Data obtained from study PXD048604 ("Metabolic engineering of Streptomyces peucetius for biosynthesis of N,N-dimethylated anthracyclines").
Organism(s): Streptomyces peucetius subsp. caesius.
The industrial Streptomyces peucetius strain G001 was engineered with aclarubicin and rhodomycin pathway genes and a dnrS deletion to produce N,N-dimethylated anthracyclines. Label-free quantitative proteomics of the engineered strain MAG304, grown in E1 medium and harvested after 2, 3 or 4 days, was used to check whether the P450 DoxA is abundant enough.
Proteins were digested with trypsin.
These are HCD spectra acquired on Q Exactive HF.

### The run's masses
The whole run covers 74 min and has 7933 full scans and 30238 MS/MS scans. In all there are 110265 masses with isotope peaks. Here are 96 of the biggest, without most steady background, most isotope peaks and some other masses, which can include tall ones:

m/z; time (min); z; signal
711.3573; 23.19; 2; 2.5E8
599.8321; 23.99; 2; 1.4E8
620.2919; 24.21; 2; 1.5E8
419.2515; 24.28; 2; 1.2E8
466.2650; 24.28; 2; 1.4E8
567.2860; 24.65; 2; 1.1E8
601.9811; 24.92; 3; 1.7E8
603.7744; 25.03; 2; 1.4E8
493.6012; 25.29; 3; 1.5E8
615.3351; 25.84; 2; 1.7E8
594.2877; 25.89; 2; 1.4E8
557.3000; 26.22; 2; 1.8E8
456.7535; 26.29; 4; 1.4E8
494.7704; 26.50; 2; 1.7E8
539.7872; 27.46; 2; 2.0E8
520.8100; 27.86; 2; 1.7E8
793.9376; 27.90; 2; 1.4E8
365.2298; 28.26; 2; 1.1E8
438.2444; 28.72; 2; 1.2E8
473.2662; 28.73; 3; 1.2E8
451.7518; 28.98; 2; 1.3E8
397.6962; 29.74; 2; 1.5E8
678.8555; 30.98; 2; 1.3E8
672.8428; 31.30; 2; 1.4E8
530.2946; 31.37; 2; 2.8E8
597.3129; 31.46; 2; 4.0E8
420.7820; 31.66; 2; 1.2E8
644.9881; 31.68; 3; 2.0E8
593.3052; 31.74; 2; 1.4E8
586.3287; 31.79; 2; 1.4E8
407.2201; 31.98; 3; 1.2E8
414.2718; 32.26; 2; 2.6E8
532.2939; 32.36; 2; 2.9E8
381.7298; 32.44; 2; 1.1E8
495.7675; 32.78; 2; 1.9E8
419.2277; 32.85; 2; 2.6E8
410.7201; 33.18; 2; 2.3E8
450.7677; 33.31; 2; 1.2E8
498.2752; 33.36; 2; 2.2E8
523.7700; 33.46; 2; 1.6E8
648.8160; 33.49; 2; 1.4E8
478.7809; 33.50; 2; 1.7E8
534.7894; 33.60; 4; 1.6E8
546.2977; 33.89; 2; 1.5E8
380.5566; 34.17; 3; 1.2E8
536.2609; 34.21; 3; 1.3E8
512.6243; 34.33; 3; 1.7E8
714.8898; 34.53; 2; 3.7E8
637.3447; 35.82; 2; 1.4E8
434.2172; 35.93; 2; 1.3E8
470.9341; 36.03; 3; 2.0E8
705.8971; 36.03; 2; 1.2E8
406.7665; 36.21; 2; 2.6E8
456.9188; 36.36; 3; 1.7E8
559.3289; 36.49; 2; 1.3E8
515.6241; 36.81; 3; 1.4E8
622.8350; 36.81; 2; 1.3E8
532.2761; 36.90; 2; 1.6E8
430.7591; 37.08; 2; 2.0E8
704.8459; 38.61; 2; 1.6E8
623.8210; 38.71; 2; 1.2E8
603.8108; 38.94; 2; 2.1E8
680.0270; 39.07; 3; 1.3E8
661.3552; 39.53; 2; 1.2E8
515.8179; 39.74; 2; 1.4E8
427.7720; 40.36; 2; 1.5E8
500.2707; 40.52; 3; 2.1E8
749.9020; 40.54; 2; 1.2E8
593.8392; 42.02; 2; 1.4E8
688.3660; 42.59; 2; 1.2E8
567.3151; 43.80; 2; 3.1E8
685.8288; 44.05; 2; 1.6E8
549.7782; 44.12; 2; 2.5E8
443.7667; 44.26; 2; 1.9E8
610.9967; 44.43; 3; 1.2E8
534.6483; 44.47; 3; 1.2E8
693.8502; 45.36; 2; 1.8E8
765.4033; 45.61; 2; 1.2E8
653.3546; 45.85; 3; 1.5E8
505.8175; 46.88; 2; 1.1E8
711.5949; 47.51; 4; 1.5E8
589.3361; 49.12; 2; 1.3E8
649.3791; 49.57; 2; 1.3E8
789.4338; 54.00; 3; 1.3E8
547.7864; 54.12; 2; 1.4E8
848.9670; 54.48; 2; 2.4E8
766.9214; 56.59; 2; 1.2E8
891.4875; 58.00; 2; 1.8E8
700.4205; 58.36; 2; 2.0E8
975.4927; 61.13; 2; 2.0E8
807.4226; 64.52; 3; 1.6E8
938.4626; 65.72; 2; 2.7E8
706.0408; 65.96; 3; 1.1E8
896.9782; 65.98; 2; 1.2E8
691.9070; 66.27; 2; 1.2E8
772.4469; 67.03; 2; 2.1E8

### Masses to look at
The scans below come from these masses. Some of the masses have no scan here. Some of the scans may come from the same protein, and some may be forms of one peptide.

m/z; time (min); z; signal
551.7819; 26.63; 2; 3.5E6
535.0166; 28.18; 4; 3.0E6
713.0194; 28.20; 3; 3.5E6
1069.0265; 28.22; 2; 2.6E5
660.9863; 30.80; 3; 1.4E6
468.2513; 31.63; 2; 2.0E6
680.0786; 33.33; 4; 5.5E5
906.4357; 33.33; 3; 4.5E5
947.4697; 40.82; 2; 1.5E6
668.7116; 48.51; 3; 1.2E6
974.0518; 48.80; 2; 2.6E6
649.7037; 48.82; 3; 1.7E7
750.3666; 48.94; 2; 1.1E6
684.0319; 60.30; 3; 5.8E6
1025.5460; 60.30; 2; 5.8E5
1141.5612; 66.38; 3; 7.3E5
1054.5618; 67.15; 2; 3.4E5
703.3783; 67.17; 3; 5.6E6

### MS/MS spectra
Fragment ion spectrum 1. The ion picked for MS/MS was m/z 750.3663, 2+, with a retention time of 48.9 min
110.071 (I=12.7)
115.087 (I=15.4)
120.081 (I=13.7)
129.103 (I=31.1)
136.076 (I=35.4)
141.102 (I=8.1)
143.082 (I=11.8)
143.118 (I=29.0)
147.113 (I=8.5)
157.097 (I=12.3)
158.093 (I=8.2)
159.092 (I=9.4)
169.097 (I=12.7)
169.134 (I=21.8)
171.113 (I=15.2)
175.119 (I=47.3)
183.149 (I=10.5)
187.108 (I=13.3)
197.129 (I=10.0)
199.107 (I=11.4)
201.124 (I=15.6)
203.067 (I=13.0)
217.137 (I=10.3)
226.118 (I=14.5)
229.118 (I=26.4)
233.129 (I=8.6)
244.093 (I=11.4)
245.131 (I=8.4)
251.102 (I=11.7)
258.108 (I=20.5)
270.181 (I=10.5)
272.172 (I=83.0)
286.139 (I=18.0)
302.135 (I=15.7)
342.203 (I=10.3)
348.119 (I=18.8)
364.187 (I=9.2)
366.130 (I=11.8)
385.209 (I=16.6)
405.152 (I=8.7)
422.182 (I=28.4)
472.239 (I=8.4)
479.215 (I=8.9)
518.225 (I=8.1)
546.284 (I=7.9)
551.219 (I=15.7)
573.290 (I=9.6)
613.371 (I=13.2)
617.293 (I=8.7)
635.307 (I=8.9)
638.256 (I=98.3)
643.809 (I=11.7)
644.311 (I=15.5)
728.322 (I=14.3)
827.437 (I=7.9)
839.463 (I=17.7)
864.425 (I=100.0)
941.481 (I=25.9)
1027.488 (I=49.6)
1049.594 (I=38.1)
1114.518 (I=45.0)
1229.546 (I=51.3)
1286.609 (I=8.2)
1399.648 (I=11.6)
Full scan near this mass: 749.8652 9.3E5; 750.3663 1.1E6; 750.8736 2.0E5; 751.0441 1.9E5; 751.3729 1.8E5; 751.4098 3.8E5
Putative IDs:
- VGIDSYLLSESC[Carbamidomethyl]R with an M+1 precursor	99%
Assignments: 129.103 is a2, 136.076 is Y immonium, 143.118 is int(GI-CO), 157.097 is b2, 158.093 is y1-NH3, 171.113 is int(GI), 175.119 is y1, 201.124 is int(LS), 203.067 is int(DS), 229.118 is int(ID), 251.102 is int(SY), 270.181 is b3, 286.139 is int(GID), 348.119 is int(DSY-H2O), 364.187 is int(SYL), 366.130 is int(DSY), 385.209 is b4, 405.152 is y3-NH3, 422.182 is y3, 472.239 is b5, 479.215 is int(IDSY), 551.219 is y4, 617.293 is b6-H2O, 635.307 is b6, 638.256 is y5, 864.425 is y7, 1027.488 is y8, 1114.518 is y9, 1229.546 is y10, 1399.648 is y12

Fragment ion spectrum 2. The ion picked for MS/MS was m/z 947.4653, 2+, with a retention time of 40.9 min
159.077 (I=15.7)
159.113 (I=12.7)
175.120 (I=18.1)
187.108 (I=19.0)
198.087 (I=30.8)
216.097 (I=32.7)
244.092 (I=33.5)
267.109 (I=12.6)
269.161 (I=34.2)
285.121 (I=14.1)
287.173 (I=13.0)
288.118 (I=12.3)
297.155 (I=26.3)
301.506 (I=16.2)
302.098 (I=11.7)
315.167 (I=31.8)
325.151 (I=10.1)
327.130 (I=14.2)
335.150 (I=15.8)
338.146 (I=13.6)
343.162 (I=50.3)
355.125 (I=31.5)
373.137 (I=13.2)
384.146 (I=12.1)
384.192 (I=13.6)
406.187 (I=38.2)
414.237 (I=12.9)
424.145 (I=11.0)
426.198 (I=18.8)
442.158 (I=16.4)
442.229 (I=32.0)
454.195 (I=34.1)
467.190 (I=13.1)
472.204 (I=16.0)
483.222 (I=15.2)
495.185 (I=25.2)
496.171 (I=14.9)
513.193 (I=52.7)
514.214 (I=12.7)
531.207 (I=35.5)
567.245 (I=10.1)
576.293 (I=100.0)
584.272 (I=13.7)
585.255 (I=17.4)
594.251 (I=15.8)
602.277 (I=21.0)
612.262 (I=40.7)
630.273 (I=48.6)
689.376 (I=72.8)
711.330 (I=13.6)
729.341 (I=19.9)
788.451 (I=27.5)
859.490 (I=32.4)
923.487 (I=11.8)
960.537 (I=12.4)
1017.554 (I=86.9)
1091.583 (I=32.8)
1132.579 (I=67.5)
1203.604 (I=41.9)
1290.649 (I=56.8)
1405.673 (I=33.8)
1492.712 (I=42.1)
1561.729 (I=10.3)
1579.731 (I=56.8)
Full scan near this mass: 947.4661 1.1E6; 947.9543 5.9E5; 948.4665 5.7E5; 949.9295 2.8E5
Putative IDs:
- AGSVSSDSADGTAVIGLAC[Carbamidomethyl]R	90%
Assignments: 159.077 is int(SA), 159.113 is int(SV-CO), 175.120 is y1, 187.108 is int(SV), 198.087 is b3-H2O, 216.097 is b3, 244.092 is int(ADG), 287.173 is a4, 297.155 is b4-H2O, 315.167 is b4, 335.150 is y2, 384.192 is b5-H2O, 406.187 is y3, 576.293 is y5, 689.376 is y6, 788.451 is y7, 859.490 is y8, 960.537 is y9, 1017.554 is y10, 1132.579 is y11, 1203.604 is y12, 1290.649 is y13, 1405.673 is y14, 1492.712 is y15, 1561.729 is y16-H2O, 1579.731 is y16

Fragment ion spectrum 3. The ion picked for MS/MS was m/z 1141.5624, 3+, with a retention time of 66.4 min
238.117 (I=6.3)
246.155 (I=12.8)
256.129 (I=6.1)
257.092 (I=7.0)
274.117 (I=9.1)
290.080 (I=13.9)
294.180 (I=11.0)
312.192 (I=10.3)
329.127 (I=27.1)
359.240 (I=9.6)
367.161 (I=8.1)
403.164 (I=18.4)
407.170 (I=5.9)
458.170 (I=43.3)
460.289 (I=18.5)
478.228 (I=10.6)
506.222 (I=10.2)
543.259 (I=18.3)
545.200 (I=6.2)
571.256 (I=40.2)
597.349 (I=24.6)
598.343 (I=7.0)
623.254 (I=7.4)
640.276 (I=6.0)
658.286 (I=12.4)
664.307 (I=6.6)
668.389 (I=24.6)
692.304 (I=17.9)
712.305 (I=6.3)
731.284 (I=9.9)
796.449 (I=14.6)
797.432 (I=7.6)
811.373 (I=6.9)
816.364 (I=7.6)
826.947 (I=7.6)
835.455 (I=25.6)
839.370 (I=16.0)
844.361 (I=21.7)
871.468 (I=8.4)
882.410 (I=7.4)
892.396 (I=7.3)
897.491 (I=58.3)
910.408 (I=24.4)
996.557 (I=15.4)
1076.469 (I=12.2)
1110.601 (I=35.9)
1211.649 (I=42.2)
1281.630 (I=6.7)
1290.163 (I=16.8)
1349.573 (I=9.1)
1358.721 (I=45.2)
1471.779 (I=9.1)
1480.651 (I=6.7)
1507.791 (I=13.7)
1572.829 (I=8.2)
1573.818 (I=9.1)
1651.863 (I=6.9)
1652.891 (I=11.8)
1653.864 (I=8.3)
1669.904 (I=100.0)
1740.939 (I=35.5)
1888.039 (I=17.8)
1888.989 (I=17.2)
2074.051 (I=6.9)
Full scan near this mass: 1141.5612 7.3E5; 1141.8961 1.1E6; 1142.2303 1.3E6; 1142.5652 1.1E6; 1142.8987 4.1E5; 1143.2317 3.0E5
Putative IDs:
- WSPAC[Carbamidomethyl]ELPTSGYWFAPTLFTNVTQAHTIAR	99%
Assignments: 238.117 is int(SPA-H2O), 246.155 is y2, 256.129 is int(SPA), 274.117 is b2, 290.080 is int(C[Carbamidomethyl]E), 294.180 is int(LPT-H2O), 312.192 is int(LPT), 329.127 is int(PAC[Carbamidomethyl]), 359.240 is y3, 403.164 is int(C[Carbamidomethyl]EL), 407.170 is int(GYW), 458.170 is int(PAC[Carbamidomethyl]E), 460.289 is y4, 506.222 is int(PTSGY), 571.256 is int(PAC[Carbamidomethyl]EL), 597.349 is y5, 668.389 is y6, 692.304 is int(PTSGYW), 731.284 is b6, 796.449 is y7, 826.947 is y15-NH3^2, 835.455 is y15^2, 844.361 is b7, 897.491 is y8, 996.557 is y9, 1110.601 is y10, 1211.649 is y11, 1281.630 is y23-NH3^2, 1290.163 is y23^2, 1349.573 is b12, 1358.721 is y12, 1471.779 is y13, 1572.829 is y14, 1651.863 is y15-H2O, 1652.891 is y15-NH3, 1669.904 is y15, 1740.939 is y16, 1888.039 is y17, 2074.051 is y18

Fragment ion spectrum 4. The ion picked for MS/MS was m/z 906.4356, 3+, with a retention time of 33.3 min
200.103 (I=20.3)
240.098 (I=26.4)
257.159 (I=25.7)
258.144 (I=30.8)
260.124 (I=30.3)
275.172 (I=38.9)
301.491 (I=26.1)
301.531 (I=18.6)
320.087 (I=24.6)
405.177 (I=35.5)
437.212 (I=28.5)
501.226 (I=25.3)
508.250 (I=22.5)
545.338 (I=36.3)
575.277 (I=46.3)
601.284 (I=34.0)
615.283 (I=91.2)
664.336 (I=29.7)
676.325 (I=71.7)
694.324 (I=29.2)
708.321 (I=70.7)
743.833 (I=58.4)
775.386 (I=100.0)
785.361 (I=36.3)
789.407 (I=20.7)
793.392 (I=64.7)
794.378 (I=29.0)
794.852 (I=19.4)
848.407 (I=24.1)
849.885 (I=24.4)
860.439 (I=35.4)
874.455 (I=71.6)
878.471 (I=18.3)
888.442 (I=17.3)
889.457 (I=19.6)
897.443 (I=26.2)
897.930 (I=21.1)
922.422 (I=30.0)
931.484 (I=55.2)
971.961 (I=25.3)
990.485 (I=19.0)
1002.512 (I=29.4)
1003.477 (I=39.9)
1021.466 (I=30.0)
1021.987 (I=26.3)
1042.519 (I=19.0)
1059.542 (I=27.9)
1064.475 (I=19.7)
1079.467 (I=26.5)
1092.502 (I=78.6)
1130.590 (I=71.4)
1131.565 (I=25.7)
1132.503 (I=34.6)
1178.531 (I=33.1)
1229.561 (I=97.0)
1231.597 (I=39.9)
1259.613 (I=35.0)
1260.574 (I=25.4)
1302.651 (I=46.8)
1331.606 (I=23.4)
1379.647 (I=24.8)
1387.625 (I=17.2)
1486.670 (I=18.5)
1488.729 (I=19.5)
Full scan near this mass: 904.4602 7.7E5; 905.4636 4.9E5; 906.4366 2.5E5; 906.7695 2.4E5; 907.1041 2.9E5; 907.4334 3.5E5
Putative IDs:
- SATYPDRETAHWATQQVVTGNEQK	99%
Assignments: 257.159 is y2-H2O, 258.144 is y2-NH3, 260.124 is b3, 275.172 is y2, 405.177 is b4-H2O, 501.226 is y4-NH3, 575.277 is y5, 615.283 is b11^2, 676.325 is y6, 708.321 is b12^2, 743.833 is b13^2, 775.386 is y7, 785.361 is b14-H2O^2, 794.378 is b14^2, 849.885 is b15-NH3^2, 874.455 is y8, 922.422 is b16^2, 971.961 is b17^2, 1002.512 is y9, 1021.466 is b9, 1092.502 is b10, 1130.590 is y10, 1229.561 is b11, 1302.651 is y12, 1486.670 is b13, 1488.729 is y13

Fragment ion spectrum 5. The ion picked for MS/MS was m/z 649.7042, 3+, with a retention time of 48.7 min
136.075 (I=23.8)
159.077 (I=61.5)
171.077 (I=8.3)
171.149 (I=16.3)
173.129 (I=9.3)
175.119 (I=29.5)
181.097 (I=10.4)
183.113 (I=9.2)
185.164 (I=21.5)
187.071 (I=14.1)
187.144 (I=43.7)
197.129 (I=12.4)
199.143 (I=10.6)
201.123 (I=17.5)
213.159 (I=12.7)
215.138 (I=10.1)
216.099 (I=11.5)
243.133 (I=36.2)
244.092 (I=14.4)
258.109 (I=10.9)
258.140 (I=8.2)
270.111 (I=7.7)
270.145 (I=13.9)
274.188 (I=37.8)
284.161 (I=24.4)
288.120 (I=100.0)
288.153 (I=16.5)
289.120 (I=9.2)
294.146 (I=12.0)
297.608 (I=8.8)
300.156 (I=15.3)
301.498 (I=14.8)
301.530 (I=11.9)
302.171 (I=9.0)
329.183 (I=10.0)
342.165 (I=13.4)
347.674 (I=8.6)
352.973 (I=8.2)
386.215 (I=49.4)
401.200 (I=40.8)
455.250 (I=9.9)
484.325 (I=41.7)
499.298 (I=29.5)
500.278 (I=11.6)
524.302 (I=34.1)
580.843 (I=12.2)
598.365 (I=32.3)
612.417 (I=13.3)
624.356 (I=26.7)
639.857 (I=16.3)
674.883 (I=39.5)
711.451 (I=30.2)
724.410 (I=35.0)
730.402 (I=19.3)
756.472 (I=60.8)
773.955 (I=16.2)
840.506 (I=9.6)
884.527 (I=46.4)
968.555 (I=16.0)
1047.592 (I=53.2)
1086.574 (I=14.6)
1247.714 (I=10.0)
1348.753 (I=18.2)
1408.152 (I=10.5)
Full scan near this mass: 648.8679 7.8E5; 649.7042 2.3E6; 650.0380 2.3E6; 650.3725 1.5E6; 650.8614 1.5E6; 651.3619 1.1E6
Putative IDs:
- TGELVVTSLYQGSKPLVR	99%
Assignments: 136.075 is Y immonium, 159.077 is b2, 171.149 is int(VV-CO), 173.129 is int(VT-CO), 175.119 is y1, 183.113 is int(VT-H2O), 185.164 is int(LV-CO), 187.071 is int(GE), 199.143 is int(VV), 201.123 is int(VT), 213.159 is int(LV), 215.138 is int(EL-CO), 243.133 is int(EL), 270.111 is b3-H2O, 274.188 is y2, 284.161 is int(TSL-H2O), 288.120 is b3, 300.156 is int(GEL), 302.171 is int(TSL), 401.200 is b4, 484.325 is y4, 500.278 is b5, 524.302 is y9^2, 580.843 is y10^2, 612.417 is y5, 624.356 is y11^2, 674.883 is y12^2, 724.410 is y13^2, 756.472 is y7, 773.955 is y14^2, 884.527 is y8, 1047.592 is y9, 1247.714 is y11, 1348.753 is y12

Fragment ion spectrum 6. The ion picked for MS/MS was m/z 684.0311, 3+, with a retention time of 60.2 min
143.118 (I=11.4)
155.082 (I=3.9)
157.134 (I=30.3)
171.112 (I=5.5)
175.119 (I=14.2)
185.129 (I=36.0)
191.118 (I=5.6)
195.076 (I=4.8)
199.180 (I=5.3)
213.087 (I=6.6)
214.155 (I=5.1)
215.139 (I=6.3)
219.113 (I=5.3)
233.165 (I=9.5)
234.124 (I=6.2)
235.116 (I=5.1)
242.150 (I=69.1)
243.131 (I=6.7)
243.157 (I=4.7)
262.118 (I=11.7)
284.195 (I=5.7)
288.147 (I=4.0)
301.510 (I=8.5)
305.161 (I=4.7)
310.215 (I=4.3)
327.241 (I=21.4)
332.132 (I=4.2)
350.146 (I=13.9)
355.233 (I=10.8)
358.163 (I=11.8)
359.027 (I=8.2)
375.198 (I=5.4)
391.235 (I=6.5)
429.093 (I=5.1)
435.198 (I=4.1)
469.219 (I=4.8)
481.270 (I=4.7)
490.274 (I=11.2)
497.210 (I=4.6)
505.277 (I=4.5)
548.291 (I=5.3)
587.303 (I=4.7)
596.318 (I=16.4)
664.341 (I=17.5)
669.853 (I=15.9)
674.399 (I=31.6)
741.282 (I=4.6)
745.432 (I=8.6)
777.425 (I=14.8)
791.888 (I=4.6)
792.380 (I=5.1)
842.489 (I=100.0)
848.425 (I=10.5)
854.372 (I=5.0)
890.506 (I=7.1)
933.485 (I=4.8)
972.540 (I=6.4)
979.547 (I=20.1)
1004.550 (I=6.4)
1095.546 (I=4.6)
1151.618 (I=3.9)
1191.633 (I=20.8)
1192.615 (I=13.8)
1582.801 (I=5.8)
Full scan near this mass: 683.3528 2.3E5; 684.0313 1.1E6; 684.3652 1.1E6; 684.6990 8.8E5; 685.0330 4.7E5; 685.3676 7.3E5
Putative IDs:
- IAGLLEDFPDHPAPGVVFR	99%
Assignments: 143.118 is int(GL-CO), 155.082 is int(PG), 157.134 is a2, 171.112 is int(GL), 175.119 is y1, 185.129 is b2, 213.087 is int(PD), 214.155 is a3, 242.150 is b3, 284.195 is int(GLL), 305.161 is y2-NH3, 327.241 is a4, 350.146 is int(PDH), 355.233 is b4, 358.163 is int(LED), 490.274 is y9^2, 596.318 is y11^2, 669.853 is y12^2, 674.399 is y6, 745.432 is y7, 791.888 is y14^2, 842.489 is y8, 848.425 is y15^2, 933.485 is y17^2, 979.547 is y9, 1191.633 is y11

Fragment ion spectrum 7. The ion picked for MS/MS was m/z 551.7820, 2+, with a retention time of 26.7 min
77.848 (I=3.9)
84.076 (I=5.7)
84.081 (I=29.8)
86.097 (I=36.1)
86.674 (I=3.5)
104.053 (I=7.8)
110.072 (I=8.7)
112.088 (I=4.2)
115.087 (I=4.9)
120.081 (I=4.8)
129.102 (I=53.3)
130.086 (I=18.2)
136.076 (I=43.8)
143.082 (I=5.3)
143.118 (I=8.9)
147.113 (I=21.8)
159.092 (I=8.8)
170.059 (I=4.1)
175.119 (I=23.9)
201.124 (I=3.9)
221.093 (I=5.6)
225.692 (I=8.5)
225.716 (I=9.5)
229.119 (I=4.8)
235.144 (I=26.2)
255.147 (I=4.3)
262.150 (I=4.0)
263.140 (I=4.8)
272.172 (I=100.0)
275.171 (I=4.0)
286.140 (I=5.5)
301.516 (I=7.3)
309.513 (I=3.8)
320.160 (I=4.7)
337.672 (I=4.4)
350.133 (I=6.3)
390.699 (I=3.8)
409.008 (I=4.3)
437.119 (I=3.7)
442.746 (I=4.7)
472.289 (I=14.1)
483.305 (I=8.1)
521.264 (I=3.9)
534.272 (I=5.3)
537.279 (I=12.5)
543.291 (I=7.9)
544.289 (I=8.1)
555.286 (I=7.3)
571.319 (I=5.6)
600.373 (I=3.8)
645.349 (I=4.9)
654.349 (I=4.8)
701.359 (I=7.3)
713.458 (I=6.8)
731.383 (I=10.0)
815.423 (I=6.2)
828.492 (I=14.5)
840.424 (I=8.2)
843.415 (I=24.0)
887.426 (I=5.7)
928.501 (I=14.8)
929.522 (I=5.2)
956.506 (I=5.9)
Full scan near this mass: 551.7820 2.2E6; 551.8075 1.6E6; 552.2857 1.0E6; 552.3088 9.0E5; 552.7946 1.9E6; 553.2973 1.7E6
Putative IDs:
- VYGEVAPDPR	99%
Assignments: 112.088 is R-NH3 immonium, 136.076 is Y immonium, 175.119 is y1, 235.144 is a2, 255.147 is y2-NH3, 263.140 is b2, 272.172 is y2, 286.140 is int(GEV), 320.160 is b3, 350.133 is int(YGE), 537.279 is y5-H2O, 555.286 is y5, 654.349 is y6, 840.424 is y8

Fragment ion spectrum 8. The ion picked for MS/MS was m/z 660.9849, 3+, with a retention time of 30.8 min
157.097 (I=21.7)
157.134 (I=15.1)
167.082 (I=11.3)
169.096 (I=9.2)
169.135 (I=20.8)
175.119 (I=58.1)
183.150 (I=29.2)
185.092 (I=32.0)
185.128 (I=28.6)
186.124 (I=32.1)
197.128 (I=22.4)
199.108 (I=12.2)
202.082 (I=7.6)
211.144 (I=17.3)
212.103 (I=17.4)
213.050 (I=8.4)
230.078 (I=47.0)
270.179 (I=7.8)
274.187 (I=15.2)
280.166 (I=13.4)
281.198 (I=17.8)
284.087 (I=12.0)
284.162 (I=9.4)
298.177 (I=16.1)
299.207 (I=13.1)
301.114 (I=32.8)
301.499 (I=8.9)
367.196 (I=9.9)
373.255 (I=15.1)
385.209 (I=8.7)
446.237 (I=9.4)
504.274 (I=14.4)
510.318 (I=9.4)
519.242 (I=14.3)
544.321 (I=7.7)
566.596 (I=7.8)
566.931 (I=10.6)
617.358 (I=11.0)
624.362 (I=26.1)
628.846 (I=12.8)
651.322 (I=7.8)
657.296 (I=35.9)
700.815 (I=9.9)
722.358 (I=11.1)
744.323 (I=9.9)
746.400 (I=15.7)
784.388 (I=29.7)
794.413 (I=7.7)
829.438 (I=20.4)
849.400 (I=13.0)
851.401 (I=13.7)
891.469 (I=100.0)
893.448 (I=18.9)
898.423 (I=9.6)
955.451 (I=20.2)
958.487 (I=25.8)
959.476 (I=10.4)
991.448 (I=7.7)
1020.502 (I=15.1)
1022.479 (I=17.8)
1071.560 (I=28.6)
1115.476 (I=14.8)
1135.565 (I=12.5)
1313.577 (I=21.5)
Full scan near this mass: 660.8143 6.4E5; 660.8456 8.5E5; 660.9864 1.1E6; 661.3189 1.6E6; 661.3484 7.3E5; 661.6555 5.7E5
Putative IDs:
- VPSPLSSPTC[Carbamidomethyl]GNC[Carbamidomethyl]GGHVVR	99%
From: C2H2-type domain-containing protein (OGH68_14580, A0ABY6I6W7)
Assignments: 169.135 is a2, 175.119 is y1, 197.128 is b2, 274.187 is y2, 280.166 is int(SPL-H2O), 284.162 is b3, 298.177 is int(SPL), 373.255 is y3, 385.209 is int(SPLS), 510.318 is y4, 566.596 is y16^3, 566.931 is y16^3 M+1, 624.362 is y6, 657.296 is y12^2, 700.815 is y13^2, 744.323 is y14^2, 784.388 is y7, 849.400 is y16^2, 898.423 is y8, 955.451 is y9, 1115.476 is y10, 1313.577 is y12
Probably mixed in: GKLEM[Oxidation]ELTVER (2+, m/z 660.85): 186.124 is b2, 299.207 is b3, 504.274 is y4, 617.358 is y5, 746.400 is y6, 1022.479 is y8, 1135.565 is y9

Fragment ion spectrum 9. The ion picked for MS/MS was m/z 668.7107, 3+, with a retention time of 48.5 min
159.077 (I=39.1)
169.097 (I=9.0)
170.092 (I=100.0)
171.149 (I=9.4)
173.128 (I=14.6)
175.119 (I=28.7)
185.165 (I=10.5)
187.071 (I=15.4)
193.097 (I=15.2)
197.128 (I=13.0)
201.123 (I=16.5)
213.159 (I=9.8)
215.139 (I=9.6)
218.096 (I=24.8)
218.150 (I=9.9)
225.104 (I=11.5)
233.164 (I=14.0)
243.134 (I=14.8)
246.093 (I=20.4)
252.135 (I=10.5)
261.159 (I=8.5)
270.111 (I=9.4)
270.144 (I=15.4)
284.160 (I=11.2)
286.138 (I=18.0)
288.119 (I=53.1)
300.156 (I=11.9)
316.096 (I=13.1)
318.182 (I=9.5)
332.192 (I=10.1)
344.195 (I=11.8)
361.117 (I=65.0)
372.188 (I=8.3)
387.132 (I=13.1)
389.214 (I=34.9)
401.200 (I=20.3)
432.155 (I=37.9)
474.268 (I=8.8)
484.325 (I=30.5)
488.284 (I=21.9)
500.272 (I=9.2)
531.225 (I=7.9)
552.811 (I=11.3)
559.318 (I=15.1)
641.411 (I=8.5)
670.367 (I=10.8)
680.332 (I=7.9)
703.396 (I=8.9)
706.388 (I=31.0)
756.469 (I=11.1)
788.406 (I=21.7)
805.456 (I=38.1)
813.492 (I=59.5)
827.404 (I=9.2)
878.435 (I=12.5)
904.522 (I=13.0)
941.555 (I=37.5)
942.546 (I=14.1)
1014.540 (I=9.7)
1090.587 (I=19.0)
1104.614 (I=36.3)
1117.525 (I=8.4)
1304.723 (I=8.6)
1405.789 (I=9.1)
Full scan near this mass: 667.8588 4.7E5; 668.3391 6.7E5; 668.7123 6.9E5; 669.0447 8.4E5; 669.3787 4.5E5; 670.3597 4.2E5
Against scan 5, this peptide measures about 57.02 Da heavier. The peaks in common include that scan's b2, b3, b4, b5, y1 and y4. Shifted by that mass, divided by the ion's charge: that scan's y7 to 813.492, y8 to 941.555, y9 to 1104.614, y9^2 to 552.811, y11 to 1304.723.
Putative IDs:
- TGELVVTSLYQGSK[Carbamidomethyl]PLVR	75%
Assignments: 159.077 is b2, 175.119 is y1, 270.111 is b3-H2O, 288.119 is b3, 300.156 is int(GEL), 401.200 is b4, 484.325 is y4, 500.272 is b5, 552.811 is y9^2, 703.396 is y12^2, 756.469 is y6, 813.492 is y7, 941.555 is y8, 1104.614 is y9, 1304.723 is y11, 1405.789 is y12

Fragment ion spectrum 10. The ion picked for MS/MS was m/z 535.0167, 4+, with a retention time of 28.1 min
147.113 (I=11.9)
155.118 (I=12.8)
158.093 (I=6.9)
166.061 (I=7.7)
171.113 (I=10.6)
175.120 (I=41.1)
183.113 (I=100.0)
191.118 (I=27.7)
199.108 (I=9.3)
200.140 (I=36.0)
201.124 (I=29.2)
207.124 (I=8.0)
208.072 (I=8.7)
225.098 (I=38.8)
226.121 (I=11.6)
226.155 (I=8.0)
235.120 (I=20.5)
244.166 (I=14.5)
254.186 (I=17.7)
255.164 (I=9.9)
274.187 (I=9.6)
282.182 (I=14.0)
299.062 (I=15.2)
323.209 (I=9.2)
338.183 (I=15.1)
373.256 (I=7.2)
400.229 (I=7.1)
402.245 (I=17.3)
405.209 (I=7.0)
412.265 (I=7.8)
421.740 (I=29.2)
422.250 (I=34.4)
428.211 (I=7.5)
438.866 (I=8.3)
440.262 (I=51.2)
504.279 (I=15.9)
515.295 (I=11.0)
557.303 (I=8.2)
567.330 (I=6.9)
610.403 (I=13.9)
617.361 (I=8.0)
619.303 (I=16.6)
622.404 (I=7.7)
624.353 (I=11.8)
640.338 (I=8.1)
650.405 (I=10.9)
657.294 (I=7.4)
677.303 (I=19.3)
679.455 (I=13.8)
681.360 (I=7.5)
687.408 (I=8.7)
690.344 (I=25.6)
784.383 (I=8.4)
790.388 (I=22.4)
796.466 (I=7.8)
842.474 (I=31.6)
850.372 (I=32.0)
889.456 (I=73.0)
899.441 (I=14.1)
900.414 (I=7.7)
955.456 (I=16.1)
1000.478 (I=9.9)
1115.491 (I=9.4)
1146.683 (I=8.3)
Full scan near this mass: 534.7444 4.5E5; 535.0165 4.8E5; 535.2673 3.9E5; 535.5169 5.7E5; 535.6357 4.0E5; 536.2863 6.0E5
Compared with scan 8, the neutral mass is about 156.10 Da heavier. The peaks in common include that scan's y1, y2, y3, y6, y7, y9, y10 and y12^2. Moved by the same mass: scan 8's b3 to 440.262 (b4 here).
Putative IDs:
- RVPSPLSSPTC[Carbamidomethyl]GNC[Carbamidomethyl]GGHVVR	99%
From: C2H2-type domain-containing protein (OGH68_14580, A0ABY6I6W7)
Assignments: 158.093 is y1-NH3, 175.120 is y1, 274.187 is y2, 373.256 is y3, 412.265 is a4, 422.250 is b4-H2O, 440.262 is b4, 567.330 is y5, 622.404 is a6, 624.353 is y6, 650.405 is b6, 657.294 is y12^2, 784.383 is y7, 955.456 is y9, 1115.491 is y10

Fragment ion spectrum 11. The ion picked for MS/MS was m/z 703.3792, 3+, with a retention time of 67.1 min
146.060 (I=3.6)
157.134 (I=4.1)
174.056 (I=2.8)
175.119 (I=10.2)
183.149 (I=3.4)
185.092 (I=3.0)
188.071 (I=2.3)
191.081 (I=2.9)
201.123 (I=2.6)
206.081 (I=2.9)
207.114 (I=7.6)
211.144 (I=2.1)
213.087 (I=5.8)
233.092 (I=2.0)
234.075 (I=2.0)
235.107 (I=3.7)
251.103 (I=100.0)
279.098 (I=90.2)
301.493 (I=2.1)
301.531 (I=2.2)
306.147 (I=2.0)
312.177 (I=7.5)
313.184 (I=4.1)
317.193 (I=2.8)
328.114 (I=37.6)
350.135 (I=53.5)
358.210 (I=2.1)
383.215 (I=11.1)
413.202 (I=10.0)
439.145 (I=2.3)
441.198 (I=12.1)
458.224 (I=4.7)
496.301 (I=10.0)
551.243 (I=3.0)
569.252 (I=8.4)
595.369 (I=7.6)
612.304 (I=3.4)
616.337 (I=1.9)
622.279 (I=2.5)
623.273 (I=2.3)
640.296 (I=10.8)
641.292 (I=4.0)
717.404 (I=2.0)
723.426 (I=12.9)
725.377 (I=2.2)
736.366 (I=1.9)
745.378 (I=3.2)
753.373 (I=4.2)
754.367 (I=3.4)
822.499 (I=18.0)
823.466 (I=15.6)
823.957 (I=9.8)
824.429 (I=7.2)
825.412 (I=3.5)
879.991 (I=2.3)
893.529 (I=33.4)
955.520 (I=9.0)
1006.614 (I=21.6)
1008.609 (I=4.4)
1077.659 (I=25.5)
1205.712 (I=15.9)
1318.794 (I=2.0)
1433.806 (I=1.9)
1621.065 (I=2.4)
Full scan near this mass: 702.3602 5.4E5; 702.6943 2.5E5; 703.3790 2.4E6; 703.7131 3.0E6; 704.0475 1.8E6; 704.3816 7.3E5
Putative IDs:
- DYALPDDLQALAVQVLAHR	99%
Assignments: 175.119 is y1, 183.149 is int(LP-CO), 185.092 is int(PD-CO), 207.114 is int(YA-CO), 211.144 is int(LP), 213.087 is int(PD), 235.107 is int(YA), 251.103 is a2, 279.098 is b2, 312.177 is y2, 313.184 is int(LQA), 328.114 is int(PDD), 350.135 is b3, 383.215 is y3, 441.198 is int(LPDD), 496.301 is y4, 595.369 is y5, 640.296 is int(PDDLQA), 717.404 is y13^2, 723.426 is y6, 822.499 is y7, 823.466 is y15^2, 879.991 is y16^2, 893.529 is y8, 1006.614 is y9, 1077.659 is y10, 1205.712 is y11, 1318.794 is y12, 1433.806 is y13

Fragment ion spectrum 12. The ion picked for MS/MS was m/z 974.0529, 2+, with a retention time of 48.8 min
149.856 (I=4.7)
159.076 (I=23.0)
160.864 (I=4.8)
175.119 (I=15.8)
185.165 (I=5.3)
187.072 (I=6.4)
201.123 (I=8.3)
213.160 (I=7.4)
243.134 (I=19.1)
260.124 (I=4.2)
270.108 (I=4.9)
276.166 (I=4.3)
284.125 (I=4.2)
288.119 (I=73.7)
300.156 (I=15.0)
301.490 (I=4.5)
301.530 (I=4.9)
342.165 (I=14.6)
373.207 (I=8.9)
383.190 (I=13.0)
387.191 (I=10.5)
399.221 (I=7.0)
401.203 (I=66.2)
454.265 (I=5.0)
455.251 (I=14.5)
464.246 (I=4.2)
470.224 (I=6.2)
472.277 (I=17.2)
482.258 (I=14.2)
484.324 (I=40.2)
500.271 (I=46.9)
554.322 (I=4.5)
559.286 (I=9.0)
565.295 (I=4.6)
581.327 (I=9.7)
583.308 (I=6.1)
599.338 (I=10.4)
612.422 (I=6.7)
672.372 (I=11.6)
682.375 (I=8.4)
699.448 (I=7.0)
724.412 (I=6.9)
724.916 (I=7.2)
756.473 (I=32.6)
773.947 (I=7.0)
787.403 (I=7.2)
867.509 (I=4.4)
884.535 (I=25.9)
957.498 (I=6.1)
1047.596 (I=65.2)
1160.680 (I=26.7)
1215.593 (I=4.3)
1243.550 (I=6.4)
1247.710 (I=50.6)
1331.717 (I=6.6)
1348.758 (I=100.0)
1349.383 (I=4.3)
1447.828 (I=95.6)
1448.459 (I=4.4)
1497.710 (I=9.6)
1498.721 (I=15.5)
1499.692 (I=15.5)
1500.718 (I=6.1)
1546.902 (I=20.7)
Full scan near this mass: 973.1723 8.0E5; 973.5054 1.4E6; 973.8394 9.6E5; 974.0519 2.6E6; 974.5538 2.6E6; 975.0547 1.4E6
The same neutral mass as scan 5, at another charge and at about the same time. Recurring here: scan 5's y5, y7, y8, y9, y11, y12, y13^2 and y14^2.
Putative IDs:
- TGELVVTSLYQGSKPLVR	99%
Assignments: 159.076 is b2, 175.119 is y1, 185.165 is int(LV-CO), 187.072 is int(GE), 201.123 is int(VT), 213.160 is int(LV), 243.134 is int(EL), 260.124 is a3, 270.108 is b3-H2O, 288.119 is b3, 300.156 is int(GEL), 373.207 is a4, 383.190 is b4-H2O, 399.221 is int(GELV), 401.203 is b4, 472.277 is a5, 482.258 is b5-H2O, 484.324 is y4, 500.271 is b5, 581.327 is b6-H2O, 599.338 is b6, 612.422 is y5, 682.375 is b7-H2O, 699.448 is y6, 724.412 is y13^2, 724.916 is y13^2 M+1, 756.473 is y7, 773.947 is y14^2, 867.509 is y8-NH3, 884.535 is y8, 1047.596 is y9, 1160.680 is y10, 1247.710 is y11, 1348.758 is y12, 1447.828 is y13, 1546.902 is y14
Probably mixed in: TKAPANPTVVAADAIPADQEGLDIGPETR (3+, m/z 973.18): 276.166 is y2, 559.286 is y5, 672.372 is y6, 957.498 is y9, 1497.710 is y14

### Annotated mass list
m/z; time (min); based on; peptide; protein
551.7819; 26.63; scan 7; VYGEVAPDPR; -
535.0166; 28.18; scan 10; RVPSPLSSPTC[Carbamidomethyl]GNC[Carbamidomethyl]GGHVVR; C2H2-type domain-containing protein (A0ABY6I6W7)
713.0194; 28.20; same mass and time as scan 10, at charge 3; RVPSPLSSPTC[Carbamidomethyl]GNC[Carbamidomethyl]GGHVVR; C2H2-type domain-containing protein (A0ABY6I6W7)
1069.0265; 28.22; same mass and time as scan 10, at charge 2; RVPSPLSSPTC[Carbamidomethyl]GNC[Carbamidomethyl]GGHVVR; C2H2-type domain-containing protein (A0ABY6I6W7)
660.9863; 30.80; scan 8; VPSPLSSPTC[Carbamidomethyl]GNC[Carbamidomethyl]GGHVVR; C2H2-type domain-containing protein (A0ABY6I6W7)
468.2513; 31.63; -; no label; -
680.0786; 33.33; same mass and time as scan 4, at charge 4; SATYPDRETAHWATQQVVTGNEQK; -
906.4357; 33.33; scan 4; SATYPDRETAHWATQQVVTGNEQK; -
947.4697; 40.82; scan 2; AGSVSSDSADGTAVIGLAC[Carbamidomethyl]R; -
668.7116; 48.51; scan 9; TGELVVTSLYQGSK[Carbamidomethyl]PLVR (uncertain); -
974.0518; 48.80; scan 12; TGELVVTSLYQGSKPLVR; -
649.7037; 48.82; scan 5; TGELVVTSLYQGSKPLVR; -
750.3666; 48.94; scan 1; VGIDSYLLSESC[Carbamidomethyl]R with an M+1 precursor; -
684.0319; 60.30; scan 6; IAGLLEDFPDHPAPGVVFR; -
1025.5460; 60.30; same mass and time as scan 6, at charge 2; IAGLLEDFPDHPAPGVVFR; -
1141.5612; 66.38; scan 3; WSPAC[Carbamidomethyl]ELPTSGYWFAPTLFTNVTQAHTIAR; -
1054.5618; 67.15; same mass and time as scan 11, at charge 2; DYALPDDLQALAVQVLAHR; -
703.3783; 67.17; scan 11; DYALPDDLQALAVQVLAHR; -

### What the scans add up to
- Scans 8 and 10: 2 peptides of C2H2-type domain-containing protein (OGH68_14580, A0ABY6I6W7). These scans cover residues 51-70 of its 160 residues.